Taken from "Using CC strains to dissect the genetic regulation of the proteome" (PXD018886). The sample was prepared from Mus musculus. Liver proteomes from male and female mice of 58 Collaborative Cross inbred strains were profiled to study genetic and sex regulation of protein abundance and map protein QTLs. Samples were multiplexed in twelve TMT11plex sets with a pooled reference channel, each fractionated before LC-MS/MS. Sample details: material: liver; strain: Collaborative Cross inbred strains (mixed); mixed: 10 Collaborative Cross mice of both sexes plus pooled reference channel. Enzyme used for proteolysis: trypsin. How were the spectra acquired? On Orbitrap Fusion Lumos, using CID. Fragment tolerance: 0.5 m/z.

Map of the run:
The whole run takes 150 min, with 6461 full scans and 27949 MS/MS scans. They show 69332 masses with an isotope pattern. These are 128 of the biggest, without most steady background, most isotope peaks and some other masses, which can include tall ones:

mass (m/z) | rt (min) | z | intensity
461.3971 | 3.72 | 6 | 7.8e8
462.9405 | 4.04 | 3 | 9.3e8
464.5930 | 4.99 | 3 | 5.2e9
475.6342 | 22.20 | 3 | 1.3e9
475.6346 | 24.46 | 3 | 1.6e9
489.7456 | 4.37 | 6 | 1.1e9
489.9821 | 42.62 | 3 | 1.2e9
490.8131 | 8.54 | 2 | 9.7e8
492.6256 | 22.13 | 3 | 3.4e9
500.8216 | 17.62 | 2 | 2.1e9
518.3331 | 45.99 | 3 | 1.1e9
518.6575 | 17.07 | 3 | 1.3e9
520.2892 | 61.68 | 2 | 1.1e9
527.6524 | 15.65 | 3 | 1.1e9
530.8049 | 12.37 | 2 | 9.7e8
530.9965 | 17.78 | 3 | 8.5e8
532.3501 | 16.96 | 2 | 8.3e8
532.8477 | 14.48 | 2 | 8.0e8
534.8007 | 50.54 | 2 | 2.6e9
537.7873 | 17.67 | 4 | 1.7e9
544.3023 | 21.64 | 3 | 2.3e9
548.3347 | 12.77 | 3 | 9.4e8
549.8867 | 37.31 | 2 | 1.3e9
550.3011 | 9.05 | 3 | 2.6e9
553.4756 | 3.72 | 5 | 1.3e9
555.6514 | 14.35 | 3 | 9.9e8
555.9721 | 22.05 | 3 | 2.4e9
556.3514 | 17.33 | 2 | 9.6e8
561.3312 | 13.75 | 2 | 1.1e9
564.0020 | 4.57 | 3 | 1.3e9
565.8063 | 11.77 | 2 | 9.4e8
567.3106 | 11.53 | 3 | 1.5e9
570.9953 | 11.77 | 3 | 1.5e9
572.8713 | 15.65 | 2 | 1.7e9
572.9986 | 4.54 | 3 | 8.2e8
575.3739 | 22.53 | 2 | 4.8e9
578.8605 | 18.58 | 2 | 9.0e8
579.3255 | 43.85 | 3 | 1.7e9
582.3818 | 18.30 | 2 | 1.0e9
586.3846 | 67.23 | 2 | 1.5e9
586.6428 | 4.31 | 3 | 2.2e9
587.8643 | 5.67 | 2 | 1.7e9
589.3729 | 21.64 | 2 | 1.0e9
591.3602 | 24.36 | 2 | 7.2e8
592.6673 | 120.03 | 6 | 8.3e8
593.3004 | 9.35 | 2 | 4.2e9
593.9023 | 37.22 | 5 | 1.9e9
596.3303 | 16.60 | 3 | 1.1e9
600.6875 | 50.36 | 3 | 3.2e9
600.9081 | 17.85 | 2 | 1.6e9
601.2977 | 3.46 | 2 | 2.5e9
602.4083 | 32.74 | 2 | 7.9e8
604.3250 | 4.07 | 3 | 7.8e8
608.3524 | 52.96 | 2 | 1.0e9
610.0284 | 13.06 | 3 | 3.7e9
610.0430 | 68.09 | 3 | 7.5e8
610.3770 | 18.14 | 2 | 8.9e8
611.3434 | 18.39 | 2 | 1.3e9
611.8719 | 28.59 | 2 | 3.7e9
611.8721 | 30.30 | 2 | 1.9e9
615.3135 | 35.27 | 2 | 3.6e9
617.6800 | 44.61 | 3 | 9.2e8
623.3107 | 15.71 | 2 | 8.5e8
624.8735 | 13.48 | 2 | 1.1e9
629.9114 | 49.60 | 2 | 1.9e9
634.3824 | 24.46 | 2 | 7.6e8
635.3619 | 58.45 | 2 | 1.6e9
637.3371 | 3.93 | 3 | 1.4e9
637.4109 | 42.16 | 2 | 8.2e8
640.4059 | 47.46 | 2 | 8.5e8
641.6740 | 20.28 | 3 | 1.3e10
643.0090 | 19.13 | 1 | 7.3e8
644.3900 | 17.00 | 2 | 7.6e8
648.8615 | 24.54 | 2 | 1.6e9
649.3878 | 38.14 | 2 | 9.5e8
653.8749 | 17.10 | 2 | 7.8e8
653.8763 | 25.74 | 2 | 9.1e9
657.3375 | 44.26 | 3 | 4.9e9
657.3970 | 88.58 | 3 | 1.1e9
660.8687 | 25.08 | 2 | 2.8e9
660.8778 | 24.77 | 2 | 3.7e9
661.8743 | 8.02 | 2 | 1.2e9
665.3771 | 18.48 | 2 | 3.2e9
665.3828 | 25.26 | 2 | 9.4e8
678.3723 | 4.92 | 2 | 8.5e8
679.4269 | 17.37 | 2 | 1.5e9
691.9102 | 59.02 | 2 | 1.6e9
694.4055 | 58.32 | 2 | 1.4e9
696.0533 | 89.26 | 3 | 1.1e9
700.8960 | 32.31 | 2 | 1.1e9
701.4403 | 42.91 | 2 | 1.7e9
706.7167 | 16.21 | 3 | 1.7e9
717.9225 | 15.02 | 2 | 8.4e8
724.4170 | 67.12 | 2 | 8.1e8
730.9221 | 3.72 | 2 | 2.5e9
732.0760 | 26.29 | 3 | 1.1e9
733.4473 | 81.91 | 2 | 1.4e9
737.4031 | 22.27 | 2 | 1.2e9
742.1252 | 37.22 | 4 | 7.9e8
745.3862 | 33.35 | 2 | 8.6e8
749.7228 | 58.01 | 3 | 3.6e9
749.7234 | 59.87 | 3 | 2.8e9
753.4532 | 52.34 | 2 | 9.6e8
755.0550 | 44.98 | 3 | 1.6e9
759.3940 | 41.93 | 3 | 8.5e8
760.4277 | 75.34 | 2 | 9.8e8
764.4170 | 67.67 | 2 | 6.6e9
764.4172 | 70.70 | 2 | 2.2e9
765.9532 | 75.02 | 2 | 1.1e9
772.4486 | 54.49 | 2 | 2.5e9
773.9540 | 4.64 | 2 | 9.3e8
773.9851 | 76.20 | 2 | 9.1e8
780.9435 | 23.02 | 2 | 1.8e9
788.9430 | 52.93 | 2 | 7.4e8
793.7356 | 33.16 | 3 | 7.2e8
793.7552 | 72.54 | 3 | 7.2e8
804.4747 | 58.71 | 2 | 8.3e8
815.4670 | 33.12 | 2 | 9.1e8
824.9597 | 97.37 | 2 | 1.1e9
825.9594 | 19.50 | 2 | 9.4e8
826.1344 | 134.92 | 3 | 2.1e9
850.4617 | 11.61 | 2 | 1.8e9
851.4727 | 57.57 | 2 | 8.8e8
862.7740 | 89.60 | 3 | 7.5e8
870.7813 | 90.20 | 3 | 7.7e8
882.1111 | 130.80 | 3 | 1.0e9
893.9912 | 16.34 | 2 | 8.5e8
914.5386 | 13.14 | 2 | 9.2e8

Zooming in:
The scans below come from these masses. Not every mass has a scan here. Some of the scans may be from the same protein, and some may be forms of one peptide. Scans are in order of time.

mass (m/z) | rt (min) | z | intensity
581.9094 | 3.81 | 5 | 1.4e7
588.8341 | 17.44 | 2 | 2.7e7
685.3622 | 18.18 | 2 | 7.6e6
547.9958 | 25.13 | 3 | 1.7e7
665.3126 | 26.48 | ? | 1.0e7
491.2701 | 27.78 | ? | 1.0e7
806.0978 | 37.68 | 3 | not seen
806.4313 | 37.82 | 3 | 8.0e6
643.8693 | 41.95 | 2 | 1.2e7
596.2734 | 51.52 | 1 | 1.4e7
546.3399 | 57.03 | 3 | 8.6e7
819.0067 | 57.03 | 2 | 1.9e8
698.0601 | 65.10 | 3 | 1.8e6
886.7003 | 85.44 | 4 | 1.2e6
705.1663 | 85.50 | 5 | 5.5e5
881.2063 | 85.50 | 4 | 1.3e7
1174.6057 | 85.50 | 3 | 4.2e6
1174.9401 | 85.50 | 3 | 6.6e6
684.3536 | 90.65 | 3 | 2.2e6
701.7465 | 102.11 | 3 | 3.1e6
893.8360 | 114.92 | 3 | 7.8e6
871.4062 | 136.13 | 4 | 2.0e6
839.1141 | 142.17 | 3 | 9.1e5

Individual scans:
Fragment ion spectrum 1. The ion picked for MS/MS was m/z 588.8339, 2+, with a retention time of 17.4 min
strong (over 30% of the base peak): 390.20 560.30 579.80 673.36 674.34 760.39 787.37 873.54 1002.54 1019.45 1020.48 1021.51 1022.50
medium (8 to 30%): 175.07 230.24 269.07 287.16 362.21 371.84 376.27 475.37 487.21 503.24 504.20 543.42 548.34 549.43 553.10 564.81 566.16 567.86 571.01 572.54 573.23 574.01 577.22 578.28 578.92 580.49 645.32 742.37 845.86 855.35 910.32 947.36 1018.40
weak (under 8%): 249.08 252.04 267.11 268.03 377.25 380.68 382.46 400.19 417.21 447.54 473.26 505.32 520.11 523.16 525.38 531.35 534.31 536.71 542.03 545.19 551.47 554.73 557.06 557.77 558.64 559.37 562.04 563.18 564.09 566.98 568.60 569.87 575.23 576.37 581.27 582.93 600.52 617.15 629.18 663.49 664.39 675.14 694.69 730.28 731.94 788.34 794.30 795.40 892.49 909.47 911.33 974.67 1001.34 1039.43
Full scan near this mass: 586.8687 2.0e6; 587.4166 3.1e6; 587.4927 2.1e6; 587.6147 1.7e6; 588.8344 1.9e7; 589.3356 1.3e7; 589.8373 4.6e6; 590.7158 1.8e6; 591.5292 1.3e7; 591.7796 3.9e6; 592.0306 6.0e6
Plausible peptides:
* [+229.1629]-C[+57.0215]LGISLER, 0.99
Source protein: N-acetylgalactosamine kinase (Galk2, Q68FH4)
Peak identities: 175.07: y1; 417.21: y3; 674.34: y6; 787.37: y7; 390.20: b1; 503.24: b2; 560.30: b3; 673.36: b4; 760.39: b5; 873.54: b6; 1002.54: b7; 287.16: y2-NH3; 400.19: y3-NH3; 487.21: y4-NH3; 742.37: b5-H2O; 362.21: a1; 475.37: a2; 645.32: a4; 579.80: parent-H2O++; 675.14: y6 M+1; 788.34: y7 M+1

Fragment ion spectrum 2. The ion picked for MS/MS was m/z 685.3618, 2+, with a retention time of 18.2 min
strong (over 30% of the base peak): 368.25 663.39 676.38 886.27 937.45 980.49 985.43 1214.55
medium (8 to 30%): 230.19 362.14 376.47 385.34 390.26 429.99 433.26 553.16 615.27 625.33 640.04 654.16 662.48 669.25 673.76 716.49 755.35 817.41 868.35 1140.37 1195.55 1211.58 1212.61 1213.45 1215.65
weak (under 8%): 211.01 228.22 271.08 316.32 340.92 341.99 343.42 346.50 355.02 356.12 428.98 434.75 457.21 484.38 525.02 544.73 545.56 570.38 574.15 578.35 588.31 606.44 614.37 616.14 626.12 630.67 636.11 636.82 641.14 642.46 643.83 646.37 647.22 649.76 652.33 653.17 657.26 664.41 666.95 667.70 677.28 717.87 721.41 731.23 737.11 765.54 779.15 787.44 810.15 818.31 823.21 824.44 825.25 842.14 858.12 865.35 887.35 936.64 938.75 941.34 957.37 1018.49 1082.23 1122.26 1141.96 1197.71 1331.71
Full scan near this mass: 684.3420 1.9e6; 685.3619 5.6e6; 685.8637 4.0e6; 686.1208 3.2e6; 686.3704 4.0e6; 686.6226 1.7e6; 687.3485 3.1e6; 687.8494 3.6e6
Plausible peptides:
* [+229.1629]-C[+57.0215]YTTMVPLR, 0.99
Source protein: Immunoglobulin J chain (Jchain, P01592)
Peak identities: 385.34: y3; 484.38: y4; 615.27: y5; 716.49: y6; 817.41: y7; 980.49: y8; 390.26: b1; 553.16: b2; 654.16: b3; 755.35: b4; 886.27: b5; 985.43: b6; 1195.55: b8; 868.35: b5-H2O; 362.14: a1; 676.38: parent-H2O++; 616.14: y5 M+1; 818.31: y7 M+1; 887.35: b5 M+1

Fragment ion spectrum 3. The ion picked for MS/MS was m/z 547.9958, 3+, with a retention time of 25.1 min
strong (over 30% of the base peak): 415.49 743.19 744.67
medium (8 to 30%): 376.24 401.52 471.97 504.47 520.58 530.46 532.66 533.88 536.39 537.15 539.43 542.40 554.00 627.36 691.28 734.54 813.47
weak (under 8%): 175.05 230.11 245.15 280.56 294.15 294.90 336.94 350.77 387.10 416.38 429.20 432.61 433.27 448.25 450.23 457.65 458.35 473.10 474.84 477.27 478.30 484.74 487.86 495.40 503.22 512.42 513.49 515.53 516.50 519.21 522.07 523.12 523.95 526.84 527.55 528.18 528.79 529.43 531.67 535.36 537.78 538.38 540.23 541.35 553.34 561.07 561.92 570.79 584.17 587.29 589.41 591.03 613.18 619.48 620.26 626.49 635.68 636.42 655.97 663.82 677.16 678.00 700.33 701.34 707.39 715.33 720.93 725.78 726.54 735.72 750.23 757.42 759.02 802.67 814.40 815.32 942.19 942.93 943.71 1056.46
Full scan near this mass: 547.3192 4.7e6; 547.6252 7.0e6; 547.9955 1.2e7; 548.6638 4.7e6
Plausible peptides:
* [+229.1629]-K[+229.1629]LEIYFQSR, 0.99
Source protein: E3 ubiquitin-protein ligase DTX3L (Dtx3l, Q3UIR3)
Peak identities: 175.05: y1; 813.47: y6; 528.18: y8++; 587.29: b1; 415.49: b3++; 553.34: b5++; 627.36: b6++; 691.28: b7++; 734.54: b8++; 471.97: b4++ or y7++; 814.40: y6 M+1

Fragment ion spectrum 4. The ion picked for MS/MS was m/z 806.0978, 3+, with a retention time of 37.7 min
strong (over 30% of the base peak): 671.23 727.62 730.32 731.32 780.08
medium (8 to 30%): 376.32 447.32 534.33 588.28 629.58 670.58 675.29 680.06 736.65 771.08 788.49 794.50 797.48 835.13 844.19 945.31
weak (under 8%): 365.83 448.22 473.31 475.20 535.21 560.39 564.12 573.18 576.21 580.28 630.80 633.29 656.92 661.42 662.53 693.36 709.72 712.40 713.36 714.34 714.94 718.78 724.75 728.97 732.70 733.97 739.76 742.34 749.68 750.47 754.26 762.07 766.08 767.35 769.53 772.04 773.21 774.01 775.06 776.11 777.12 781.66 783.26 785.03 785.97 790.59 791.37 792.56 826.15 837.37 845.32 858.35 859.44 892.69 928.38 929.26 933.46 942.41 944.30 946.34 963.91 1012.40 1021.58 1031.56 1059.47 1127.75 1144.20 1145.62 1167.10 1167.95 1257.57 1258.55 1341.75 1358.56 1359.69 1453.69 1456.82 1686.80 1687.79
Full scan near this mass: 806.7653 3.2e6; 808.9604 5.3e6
Plausible peptides:
* [+229.1629]-ANGDYSGSYLTLSQPVSAK[+229.1629], 0.99
Source protein: Pleckstrin homology-like domain family B member 2 (Phldb2, Q8K1N2)
Peak identities: 376.32: y1; 447.32: y2; 534.33: y3; 633.29: y4; 730.32: y5; 858.35: y6; 945.31: y7; 762.07: y12++; 790.59: y13++; 837.37: b6; 1257.57: b10; 629.58: b10++; 1358.56: b11; 680.06: b11++; 736.65: b12++; 780.08: b13++; 1686.80: b14; 844.19: b14++; 713.36: y5-NH3; 671.23: b11-H2O++; 727.62: b12-H2O++; 771.08: b13-H2O++; 835.13: b14-H2O++; 448.22: y2 M+1; 535.21: y3 M+1; 714.34: y5-NH3 M+1; 731.32: y5 M+1; 859.44: y6 M+1; 946.34: y7 M+1

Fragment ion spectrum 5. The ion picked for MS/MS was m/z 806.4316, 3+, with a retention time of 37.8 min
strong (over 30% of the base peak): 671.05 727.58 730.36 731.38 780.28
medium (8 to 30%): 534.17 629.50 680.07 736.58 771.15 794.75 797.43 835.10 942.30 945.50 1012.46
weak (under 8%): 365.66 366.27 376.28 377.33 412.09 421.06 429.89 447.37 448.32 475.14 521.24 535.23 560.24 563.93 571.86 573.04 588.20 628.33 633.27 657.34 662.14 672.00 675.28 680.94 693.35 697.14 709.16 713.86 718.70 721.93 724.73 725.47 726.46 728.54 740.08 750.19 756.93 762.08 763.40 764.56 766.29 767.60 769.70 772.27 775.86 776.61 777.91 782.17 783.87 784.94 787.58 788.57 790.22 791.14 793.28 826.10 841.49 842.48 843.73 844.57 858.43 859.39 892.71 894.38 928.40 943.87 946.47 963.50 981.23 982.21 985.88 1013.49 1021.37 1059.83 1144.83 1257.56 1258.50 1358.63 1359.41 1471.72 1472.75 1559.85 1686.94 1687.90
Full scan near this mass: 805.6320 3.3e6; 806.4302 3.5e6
Plausible peptides:
* [+229.1629]-ANGDYSGSYLTLSQPVSAK[+229.1629] picked at isotope +1, 0.98
Source protein: Pleckstrin homology-like domain family B member 2 (Phldb2, Q8K1N2)
Peak identities: 376.28: y1; 447.37: y2; 534.17: y3; 730.36: y5; 365.66: y5++; 858.43: y6; 429.89: y6++; 945.50: y7; 762.08: y12++; 750.19: b5; 1257.56: b10; 629.50: b10++; 1358.63: b11; 680.07: b11++; 736.58: b12++; 780.28: b13++; 1686.94: b14; 942.30: b16++; 671.05: b11-H2O++; 727.58: b12-H2O++; 771.15: b13-H2O++; 835.10: b14-H2O++; 1012.46: b18-H2O++ or b18-NH3++; 448.32: y2 M+1; 535.23: y3 M+1; 731.38: y5 M+1; 859.39: y6 M+1; 946.47: y7 M+1

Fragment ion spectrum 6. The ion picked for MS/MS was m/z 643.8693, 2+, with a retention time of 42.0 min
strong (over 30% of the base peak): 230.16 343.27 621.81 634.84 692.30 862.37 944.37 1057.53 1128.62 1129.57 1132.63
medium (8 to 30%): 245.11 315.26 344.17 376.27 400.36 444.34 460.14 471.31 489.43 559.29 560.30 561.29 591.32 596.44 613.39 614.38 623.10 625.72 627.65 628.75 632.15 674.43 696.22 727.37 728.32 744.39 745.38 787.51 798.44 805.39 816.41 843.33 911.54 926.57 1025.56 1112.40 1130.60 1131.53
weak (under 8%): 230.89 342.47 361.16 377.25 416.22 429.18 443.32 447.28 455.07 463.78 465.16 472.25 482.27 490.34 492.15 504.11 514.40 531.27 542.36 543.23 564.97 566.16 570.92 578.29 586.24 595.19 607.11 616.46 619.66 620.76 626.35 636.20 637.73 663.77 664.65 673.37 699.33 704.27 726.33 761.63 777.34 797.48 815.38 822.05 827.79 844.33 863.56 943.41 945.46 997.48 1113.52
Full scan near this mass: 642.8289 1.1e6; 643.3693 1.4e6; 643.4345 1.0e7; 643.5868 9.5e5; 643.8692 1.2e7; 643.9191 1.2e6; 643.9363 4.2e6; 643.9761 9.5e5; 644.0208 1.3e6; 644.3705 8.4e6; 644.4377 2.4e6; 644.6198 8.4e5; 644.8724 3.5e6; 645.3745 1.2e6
Plausible peptides:
* [+229.1629]-LTFTIGYSR, 0.99
Source protein: E3 ubiquitin-protein ligase DTX3L (Dtx3l, Q3UIR3)
Peak identities: 482.27: y4; 595.19: y5; 696.22: y6; 843.33: y7; 944.37: y8; 343.27: b1; 444.34: b2; 591.32: b3; 692.30: b4; 805.39: b5; 862.37: b6; 1025.56: b7; 1112.40: b8; 245.11: y2-NH3; 465.16: y4-NH3; 578.29: y5-NH3; 315.26: a1; 416.22: a2; 997.48: a7; 634.84: parent-H2O++; 863.56: b6 M+1; 945.46: y8 M+1; 1113.52: b8 M+1

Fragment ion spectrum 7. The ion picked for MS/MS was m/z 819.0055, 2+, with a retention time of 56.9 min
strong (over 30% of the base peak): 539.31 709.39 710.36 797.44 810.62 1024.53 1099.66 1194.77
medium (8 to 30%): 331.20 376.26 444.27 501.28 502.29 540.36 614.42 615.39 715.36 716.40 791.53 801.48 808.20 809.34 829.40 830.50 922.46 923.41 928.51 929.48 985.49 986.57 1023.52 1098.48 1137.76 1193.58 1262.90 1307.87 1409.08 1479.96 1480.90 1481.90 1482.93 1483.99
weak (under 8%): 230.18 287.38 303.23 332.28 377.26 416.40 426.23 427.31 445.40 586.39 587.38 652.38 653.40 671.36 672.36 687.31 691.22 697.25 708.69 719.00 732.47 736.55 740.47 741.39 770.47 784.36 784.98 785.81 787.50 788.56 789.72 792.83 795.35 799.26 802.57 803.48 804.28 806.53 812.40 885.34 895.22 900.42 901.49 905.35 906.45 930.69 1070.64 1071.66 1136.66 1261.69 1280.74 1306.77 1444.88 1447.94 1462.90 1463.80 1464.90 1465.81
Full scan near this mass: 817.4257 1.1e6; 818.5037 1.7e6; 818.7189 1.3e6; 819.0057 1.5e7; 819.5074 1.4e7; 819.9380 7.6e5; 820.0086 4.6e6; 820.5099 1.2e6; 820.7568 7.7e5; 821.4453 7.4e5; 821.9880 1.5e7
Plausible peptides:
* [+229.1629]-TLGLTNVGIYK[+229.1629], 0.99
Source protein: Alanine--glyoxylate aminotransferase 2, mitochondrial (Agxt2, Q3UEG6)
Peak identities: 376.26: y1; 539.31: y2; 652.38: y3; 709.39: y4; 922.46: y6; 1023.52: y7; 1136.66: y8; 1193.58: y9; 1306.77: y10; 331.20: b1; 444.27: b2; 501.28: b3; 614.42: b4; 715.36: b5; 829.40: b6; 928.51: b7; 985.49: b8; 1098.48: b9; 1261.69: b10; 791.53: y5-NH3; 426.23: b2-H2O; 812.40: b6-NH3; 303.23: a1; 416.40: a2; 586.39: a4; 801.48: a6; 377.26: y1 M+1; 445.40: b2 M+1; 502.29: b3 M+1; 615.39: b4 M+1; 716.40: b5 M+1

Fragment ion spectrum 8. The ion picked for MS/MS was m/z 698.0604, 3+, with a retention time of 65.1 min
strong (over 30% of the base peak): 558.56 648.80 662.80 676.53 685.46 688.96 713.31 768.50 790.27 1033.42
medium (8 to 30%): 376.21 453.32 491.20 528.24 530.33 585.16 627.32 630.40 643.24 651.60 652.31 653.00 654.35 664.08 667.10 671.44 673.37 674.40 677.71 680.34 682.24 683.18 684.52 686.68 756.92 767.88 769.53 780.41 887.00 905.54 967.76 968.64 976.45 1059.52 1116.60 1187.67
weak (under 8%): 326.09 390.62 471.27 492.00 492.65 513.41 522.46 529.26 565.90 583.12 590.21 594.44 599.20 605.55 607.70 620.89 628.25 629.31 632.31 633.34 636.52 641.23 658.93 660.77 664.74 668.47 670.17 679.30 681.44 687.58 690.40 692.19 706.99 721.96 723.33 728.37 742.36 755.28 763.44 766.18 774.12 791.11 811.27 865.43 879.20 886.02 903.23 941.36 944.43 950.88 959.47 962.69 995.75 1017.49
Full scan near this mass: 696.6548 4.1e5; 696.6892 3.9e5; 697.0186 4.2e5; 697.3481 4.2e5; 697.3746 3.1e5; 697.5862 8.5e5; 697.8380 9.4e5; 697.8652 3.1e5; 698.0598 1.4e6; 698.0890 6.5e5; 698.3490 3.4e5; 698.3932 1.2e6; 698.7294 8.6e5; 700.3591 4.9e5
Plausible peptides:
* [+229.1629]-AGIGVYWGPGHPLNVGIR, 0.99
Source protein: Ribonuclease H1 (Rnaseh1, O70338)
Peak identities: 671.44: y6; 768.50: y7; 905.54: y8; 1059.52: y10; 530.33: y10++; 1116.60: y11; 652.31: y12++; 471.27: b3; 528.24: b4; 627.32: b5; 790.27: b6; 976.45: b7; 1033.42: b8; 1187.67: b10; 662.80: b11++; 767.88: b13++; 453.32: b3-H2O or y8++; 558.56: y11++ or y5; 628.25: b5 M+1; 769.53: y7 M+1; 791.11: b6 M+1

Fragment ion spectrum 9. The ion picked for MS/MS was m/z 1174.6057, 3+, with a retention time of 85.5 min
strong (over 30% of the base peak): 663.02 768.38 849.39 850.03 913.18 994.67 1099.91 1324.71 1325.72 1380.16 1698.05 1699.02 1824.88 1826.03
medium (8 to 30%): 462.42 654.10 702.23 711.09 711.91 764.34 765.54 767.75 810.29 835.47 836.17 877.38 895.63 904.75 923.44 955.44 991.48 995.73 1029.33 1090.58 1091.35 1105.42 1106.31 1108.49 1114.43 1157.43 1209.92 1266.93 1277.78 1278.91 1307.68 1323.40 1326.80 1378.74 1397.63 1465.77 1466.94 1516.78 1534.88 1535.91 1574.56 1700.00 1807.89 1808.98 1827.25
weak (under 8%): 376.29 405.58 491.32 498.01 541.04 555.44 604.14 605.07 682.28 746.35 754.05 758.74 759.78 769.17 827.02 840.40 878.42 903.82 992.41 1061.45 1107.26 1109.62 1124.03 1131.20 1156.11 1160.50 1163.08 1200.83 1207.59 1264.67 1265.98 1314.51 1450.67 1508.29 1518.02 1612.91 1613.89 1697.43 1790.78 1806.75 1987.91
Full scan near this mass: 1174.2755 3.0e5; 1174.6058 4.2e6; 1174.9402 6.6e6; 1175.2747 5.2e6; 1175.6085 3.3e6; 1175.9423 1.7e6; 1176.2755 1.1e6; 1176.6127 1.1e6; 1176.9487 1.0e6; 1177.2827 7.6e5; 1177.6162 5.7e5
Plausible peptides:
* [+229.1629]-THTLQLANTDPLYPDFSTTANNIC[+57.0215]IDK[+229.1629], 0.99
Source protein: N-acetylgalactosamine kinase (Galk2, Q68FH4)
Peak identities: 376.29: y1; 491.32: y2; 764.34: y4; 877.38: y5; 991.48: y6; 1105.42: y7; 1277.78: y9; 1378.74: y10; 1465.77: y11; 1612.91: y12; 1824.88: y14; 913.18: y14++; 1987.91: y15; 1099.91: y17++; 1157.43: y18++; 1207.59: y19++; 1264.67: y20++; 682.28: b4; 810.29: b5; 923.44: b6; 462.42: b6++; 498.01: b7++; 1108.49: b8; 1324.71: b10; 663.02: b10++; 1534.88: b12; 768.38: b12++; 1698.05: b13; 849.39: b13++; 955.44: b15++; 1029.33: b16++; 1323.40: b22++; 1380.16: b23++; 746.35: y4-H2O; 1807.89: y14-NH3; 1307.68: b10-NH3; 1450.67: b24-H2O++; 895.63: a6; 994.67: y15++ or b7; 1090.58: b8-H2O or y17-H2O++; 765.54: y4 M+1; 878.42: y5 M+1; 992.41: y6 M+1; 1109.62: b8 M+1; 1278.91: y9 M+1; 1325.72: b10 M+1; 1466.94: y11 M+1; 1613.89: y12 M+1; 1699.02: b13 M+1; 1808.98: y14-NH3 M+1; 1826.03: y14 M+1

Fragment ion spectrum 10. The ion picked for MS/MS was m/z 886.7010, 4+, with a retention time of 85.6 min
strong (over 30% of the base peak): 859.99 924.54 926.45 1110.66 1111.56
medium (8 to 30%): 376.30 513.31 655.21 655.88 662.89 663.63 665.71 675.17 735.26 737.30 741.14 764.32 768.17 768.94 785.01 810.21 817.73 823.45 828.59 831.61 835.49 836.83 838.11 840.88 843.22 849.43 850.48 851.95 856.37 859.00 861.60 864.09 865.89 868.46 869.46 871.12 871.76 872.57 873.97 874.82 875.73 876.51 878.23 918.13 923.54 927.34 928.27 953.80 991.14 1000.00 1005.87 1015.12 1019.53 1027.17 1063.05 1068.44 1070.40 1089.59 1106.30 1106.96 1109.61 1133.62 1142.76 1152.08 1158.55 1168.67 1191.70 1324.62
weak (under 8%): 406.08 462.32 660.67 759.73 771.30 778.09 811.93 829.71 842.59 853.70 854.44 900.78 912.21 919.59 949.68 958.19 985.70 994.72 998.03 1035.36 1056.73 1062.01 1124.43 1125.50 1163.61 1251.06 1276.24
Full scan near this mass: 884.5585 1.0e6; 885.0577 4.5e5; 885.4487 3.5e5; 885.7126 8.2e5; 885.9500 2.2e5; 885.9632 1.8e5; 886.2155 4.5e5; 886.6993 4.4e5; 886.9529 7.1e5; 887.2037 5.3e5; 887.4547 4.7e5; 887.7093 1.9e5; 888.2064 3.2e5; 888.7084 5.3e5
Plausible peptides:
* [+229.1629]-THTLQLANTDPLYPDFSTTANNIC[+57.0215]IDK[+229.1629], carrying a sodium ion in place of a proton (+21.982 Da) at an undetermined site, 0.40
Source protein: N-acetylgalactosamine kinase (Galk2, Q68FH4), if the peptide is right
Peak identities: 376.30: y1; 764.32: y4; 1062.01: y16++; 1110.66: y17++; 923.54: b6; 462.32: b6++; 994.72: b7; 1324.62: b10; 662.89: b10++; 768.17: b12++; 849.43: b13++; 1191.70: b9-H2O

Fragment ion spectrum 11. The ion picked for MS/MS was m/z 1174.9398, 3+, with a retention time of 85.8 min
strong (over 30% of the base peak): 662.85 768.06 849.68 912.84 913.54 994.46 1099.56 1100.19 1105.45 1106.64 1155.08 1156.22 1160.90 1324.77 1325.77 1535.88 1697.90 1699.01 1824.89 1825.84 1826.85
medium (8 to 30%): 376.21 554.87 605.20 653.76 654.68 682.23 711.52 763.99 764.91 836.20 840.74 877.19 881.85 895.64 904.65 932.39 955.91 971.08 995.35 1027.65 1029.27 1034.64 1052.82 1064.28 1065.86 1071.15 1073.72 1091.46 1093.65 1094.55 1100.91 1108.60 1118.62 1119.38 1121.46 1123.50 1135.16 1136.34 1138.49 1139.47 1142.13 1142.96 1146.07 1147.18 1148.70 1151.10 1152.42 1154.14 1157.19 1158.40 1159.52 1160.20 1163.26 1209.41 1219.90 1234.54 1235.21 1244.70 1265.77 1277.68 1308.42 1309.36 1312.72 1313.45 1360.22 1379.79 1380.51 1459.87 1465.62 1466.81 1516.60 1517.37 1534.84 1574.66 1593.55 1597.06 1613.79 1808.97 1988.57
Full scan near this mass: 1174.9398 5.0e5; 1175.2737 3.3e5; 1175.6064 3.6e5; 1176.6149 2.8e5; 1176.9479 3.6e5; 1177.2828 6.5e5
Plausible peptides:
* [+229.1629]-THTLQLANTDPLYPDFSTTANNIC[+57.0215]IDK[+229.1629] picked at isotope +1, 0.98
Source protein: N-acetylgalactosamine kinase (Galk2, Q68FH4)
Peak identities: 376.21: y1; 1105.45: y7; 1277.68: y9; 1465.62: y11; 1824.89: y14; 912.84: y14++; 1099.56: y17++; 682.23: b4; 1108.60: b8; 554.87: b8++; 1324.77: b10; 662.85: b10++; 711.52: b11++; 1534.84: b12; 768.06: b12++; 1697.90: b13; 849.68: b13++; 955.91: b15++; 1029.27: b16++; 1123.50: b18++; 1379.79: b23++; 1459.87: b24++; 1159.52: y8-NH3; 994.46: y15++ or b7; 1106.64: y7 M+1; 1325.77: b10 M+1; 1466.81: y11 M+1; 1825.84: y14 M+1

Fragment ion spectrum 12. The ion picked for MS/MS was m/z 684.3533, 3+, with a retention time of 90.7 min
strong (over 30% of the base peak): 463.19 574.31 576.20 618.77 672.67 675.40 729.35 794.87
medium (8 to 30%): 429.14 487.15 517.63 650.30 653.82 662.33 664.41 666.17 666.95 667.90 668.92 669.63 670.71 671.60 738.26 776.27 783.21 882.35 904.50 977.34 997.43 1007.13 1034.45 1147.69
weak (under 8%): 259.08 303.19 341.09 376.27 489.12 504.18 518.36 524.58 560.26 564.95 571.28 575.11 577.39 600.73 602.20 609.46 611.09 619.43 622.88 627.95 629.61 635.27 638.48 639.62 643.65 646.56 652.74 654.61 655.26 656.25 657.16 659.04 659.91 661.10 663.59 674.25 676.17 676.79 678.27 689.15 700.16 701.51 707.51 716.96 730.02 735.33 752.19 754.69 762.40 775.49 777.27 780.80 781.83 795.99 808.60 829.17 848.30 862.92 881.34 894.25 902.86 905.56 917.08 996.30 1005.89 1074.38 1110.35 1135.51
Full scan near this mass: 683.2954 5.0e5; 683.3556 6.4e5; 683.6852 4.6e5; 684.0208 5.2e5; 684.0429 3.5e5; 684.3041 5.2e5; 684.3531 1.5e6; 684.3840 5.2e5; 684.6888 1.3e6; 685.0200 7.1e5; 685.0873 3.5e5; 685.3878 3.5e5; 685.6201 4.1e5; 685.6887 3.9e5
Plausible peptides:
* [+229.1629]-SAMSEIEGIQSLIC[+57.0215]QR, 0.99
Source protein: Rho guanine nucleotide exchange factor 18 (Arhgef18, Q6P9R4)
Peak identities: 303.19: y2; 463.19: y3; 576.20: y4; 776.27: y6; 904.50: y7; 735.33: b5; 848.30: b6; 977.34: b7; 1034.45: b8; 517.63: b8++; 1147.69: b9; 574.31: b9++; 738.26: b12++; 794.87: b13++; 672.67: b11-H2O++; 729.35: b12-H2O++; 650.30: y11-NH3++ or y11-H2O++; 577.39: y4 M+1; 777.27: y6 M+1; 905.56: y7 M+1

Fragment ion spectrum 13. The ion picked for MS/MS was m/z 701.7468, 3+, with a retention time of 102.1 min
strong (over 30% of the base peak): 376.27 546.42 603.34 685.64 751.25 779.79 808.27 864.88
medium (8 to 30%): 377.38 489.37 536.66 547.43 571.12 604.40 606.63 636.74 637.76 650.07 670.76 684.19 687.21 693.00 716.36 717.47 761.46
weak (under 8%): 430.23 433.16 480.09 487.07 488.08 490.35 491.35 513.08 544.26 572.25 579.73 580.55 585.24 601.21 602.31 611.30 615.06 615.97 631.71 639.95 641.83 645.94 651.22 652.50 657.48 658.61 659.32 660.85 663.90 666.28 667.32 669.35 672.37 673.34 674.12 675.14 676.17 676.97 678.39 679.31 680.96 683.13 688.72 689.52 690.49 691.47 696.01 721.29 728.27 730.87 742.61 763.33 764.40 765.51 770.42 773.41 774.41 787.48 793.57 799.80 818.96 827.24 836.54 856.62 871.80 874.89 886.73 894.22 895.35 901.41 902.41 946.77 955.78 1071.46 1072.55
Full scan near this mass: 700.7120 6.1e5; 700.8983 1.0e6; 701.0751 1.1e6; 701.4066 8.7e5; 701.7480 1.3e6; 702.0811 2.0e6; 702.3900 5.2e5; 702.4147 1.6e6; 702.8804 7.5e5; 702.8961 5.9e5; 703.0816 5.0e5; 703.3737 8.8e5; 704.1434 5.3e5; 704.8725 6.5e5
Plausible peptides:
* [+229.1629]-DLLMAQGLSASALGGLK[+229.1629], 0.99
Source protein: Kinesin-like protein KIF1C (Kif1c, O35071)
Peak identities: 376.27: y1; 489.37: y2; 546.42: y3; 603.34: y4; 716.36: y5; 787.48: y6; 773.41: b5; 901.41: b6; 536.66: b8++; 751.25: b13++; 779.79: b14++; 808.27: b15++; 864.88: b16++; 650.07: b11-H2O++; 685.64: b12-H2O++; 571.12: b9-H2O++ or b3; 377.38: y1 M+1; 547.43: y3 M+1; 604.40: y4 M+1

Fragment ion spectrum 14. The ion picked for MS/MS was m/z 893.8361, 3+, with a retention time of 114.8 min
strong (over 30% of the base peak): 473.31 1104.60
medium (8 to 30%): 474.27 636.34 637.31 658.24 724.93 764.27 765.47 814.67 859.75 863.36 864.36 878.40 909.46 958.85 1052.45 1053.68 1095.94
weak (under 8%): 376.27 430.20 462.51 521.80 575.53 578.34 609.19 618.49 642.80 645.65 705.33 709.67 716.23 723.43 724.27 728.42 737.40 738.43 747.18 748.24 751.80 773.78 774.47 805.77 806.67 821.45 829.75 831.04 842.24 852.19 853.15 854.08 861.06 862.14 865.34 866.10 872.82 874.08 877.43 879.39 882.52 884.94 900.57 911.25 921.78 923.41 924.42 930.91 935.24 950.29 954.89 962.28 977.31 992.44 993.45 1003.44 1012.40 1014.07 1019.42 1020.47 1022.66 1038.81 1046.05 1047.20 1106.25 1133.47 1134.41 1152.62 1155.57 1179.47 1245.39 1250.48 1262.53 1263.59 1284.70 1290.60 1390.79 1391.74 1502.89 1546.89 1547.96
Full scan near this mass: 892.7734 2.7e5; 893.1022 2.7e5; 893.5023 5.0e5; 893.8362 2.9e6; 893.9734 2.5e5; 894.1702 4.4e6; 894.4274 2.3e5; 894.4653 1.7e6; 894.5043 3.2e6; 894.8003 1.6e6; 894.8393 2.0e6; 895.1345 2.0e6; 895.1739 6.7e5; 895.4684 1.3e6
Plausible peptides:
* [+229.1629]-SIAGFFAEPIQGVNGVVQYPK[+229.1629], 0.99
Source protein: Alanine--glyoxylate aminotransferase 2, mitochondrial (Agxt2, Q3UEG6)
Peak identities: 376.27: y1; 473.31: y2; 636.34: y3; 764.27: y4; 863.36: y5; 1019.42: y7; 1133.47: y8; 814.67: y13++; 705.33: b5; 923.41: b7; 1052.45: b8; 1262.53: b10; 1390.79: b11; 724.27: b12++; 1546.89: b13; 859.75: b15++; 909.46: b16++; 958.85: b17++; 1022.66: b18++; 474.27: y2 M+1; 637.31: y3 M+1; 864.36: y5 M+1; 924.42: b7 M+1; 1020.47: y7 M+1; 1391.74: b11 M+1

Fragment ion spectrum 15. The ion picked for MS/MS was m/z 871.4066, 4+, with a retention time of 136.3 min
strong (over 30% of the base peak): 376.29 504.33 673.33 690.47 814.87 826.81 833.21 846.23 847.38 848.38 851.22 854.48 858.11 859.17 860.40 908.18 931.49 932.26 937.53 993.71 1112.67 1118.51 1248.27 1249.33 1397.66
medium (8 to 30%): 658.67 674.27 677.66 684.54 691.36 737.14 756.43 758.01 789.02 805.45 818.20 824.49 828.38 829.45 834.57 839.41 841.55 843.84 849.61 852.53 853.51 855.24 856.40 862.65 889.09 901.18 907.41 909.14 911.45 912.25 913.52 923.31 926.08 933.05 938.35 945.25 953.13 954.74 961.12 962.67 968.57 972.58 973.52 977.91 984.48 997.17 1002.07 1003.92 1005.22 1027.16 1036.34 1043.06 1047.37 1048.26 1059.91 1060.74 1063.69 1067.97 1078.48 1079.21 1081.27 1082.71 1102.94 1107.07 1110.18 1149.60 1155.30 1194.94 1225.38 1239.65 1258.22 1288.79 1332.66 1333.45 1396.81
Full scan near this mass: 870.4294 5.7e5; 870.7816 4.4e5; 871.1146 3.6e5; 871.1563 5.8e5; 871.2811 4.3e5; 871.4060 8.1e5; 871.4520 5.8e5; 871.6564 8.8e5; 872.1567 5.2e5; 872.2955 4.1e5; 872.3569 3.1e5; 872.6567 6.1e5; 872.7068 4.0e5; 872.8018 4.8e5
Plausible peptides: unassigned

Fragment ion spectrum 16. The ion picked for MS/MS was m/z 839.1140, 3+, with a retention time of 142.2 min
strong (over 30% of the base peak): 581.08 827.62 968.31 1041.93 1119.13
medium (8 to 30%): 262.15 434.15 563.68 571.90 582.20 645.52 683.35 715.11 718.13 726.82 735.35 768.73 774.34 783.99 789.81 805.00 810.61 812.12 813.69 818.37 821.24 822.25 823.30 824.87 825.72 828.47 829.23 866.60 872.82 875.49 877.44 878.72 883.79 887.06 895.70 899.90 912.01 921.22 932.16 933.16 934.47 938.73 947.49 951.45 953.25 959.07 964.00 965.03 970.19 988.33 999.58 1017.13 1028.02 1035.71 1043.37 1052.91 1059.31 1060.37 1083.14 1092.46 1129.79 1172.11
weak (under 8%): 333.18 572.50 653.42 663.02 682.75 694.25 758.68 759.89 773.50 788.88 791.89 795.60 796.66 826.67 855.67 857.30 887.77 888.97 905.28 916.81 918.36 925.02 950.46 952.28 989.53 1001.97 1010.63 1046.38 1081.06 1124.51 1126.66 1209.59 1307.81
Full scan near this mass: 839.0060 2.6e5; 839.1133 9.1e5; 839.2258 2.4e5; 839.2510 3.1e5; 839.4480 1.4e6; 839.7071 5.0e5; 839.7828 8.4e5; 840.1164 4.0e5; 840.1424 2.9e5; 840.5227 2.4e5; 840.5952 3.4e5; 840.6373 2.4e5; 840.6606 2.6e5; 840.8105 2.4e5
Plausible peptides:
* [+229.1629]-TDSQTLLATFGSLEQLFTASR, 0.99
Source protein: DNA excision repair protein ERCC-1 (Ercc1, P07903)
Peak identities: 262.15: y2; 333.18: y3; 434.15: y4; 581.08: y5; 694.25: y6; 822.25: y7; 951.45: y8; 821.24: y15++; 877.44: y16++; 1035.71: y19++; 875.49: b6; 988.33: b7; 1307.81: b10; 682.75: b11++; 968.31: b16++; 1041.93: b17++; 857.30: b6-H2O; 645.52: b10-H2O++; 959.07: b16-H2O++; 1083.14: b18-H2O++; 582.20: y5 M+1; 823.30: y7 M+1; 952.28: y8 M+1; 989.53: b7 M+1

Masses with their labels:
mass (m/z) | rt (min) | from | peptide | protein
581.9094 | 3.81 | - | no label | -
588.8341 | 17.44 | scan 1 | [+229.1629]-C[+57.0215]LGISLER | Galk2
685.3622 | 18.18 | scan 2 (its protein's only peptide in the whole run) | [+229.1629]-C[+57.0215]YTTMVPLR | Jchain (rests on one peptide)
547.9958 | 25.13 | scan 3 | [+229.1629]-K[+229.1629]LEIYFQSR | Dtx3l
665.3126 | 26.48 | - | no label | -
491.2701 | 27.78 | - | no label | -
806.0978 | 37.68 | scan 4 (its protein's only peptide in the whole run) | [+229.1629]-ANGDYSGSYLTLSQPVSAK[+229.1629] | Phldb2 (rests on one peptide)
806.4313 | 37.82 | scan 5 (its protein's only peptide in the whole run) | [+229.1629]-ANGDYSGSYLTLSQPVSAK[+229.1629] picked at isotope +1 | Phldb2 (rests on one peptide)
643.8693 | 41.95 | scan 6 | [+229.1629]-LTFTIGYSR | Dtx3l
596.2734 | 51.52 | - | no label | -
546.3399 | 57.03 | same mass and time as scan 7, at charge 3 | [+229.1629]-TLGLTNVGIYK[+229.1629] | Agxt2
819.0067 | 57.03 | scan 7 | [+229.1629]-TLGLTNVGIYK[+229.1629] | Agxt2
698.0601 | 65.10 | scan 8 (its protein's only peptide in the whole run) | [+229.1629]-AGIGVYWGPGHPLNVGIR | Rnaseh1 (rests on one peptide)
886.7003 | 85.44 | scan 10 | [+229.1629]-THTLQLANTDPLYPDFSTTANNIC[+57.0215]IDK[+229.1629] + a sodium ion in place of a proton (+21.982 Da) (site open) (only a guess) | Galk2, if the peptide is right
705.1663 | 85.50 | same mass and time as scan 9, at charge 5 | [+229.1629]-THTLQLANTDPLYPDFSTTANNIC[+57.0215]IDK[+229.1629] | Galk2
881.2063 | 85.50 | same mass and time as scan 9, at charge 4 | [+229.1629]-THTLQLANTDPLYPDFSTTANNIC[+57.0215]IDK[+229.1629] | Galk2
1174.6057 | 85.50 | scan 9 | [+229.1629]-THTLQLANTDPLYPDFSTTANNIC[+57.0215]IDK[+229.1629] | Galk2
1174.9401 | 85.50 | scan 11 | [+229.1629]-THTLQLANTDPLYPDFSTTANNIC[+57.0215]IDK[+229.1629] picked at isotope +1 | Galk2
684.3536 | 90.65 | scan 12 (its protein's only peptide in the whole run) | [+229.1629]-SAMSEIEGIQSLIC[+57.0215]QR | Arhgef18 (rests on one peptide)
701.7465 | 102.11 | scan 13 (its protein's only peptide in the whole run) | [+229.1629]-DLLMAQGLSASALGGLK[+229.1629] | Kif1c (rests on one peptide)
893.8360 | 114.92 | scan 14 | [+229.1629]-SIAGFFAEPIQGVNGVVQYPK[+229.1629] | Agxt2
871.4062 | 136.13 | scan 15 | no label | -
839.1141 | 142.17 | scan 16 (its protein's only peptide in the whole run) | [+229.1629]-TDSQTLLATFGSLEQLFTASR | Ercc1 (rests on one peptide)

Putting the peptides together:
- Scans 1, 9 and 11: 2 peptides of N-acetylgalactosamine kinase (Galk2, Q68FH4). These scans cover residues 76-102 and 303-310 of its 458 residues. Scan 10 may belong here too.
- Scans 3 and 6: 2 peptides of E3 ubiquitin-protein ligase DTX3L (Dtx3l, Q3UIR3). These scans cover residues 25-33 and 693-701 of its 748 residues.
- Scans 7 and 14: 2 peptides of Alanine--glyoxylate aminotransferase 2, mitochondrial (Agxt2, Q3UEG6). These scans cover residues 203-213 and 279-299 of its 513 residues.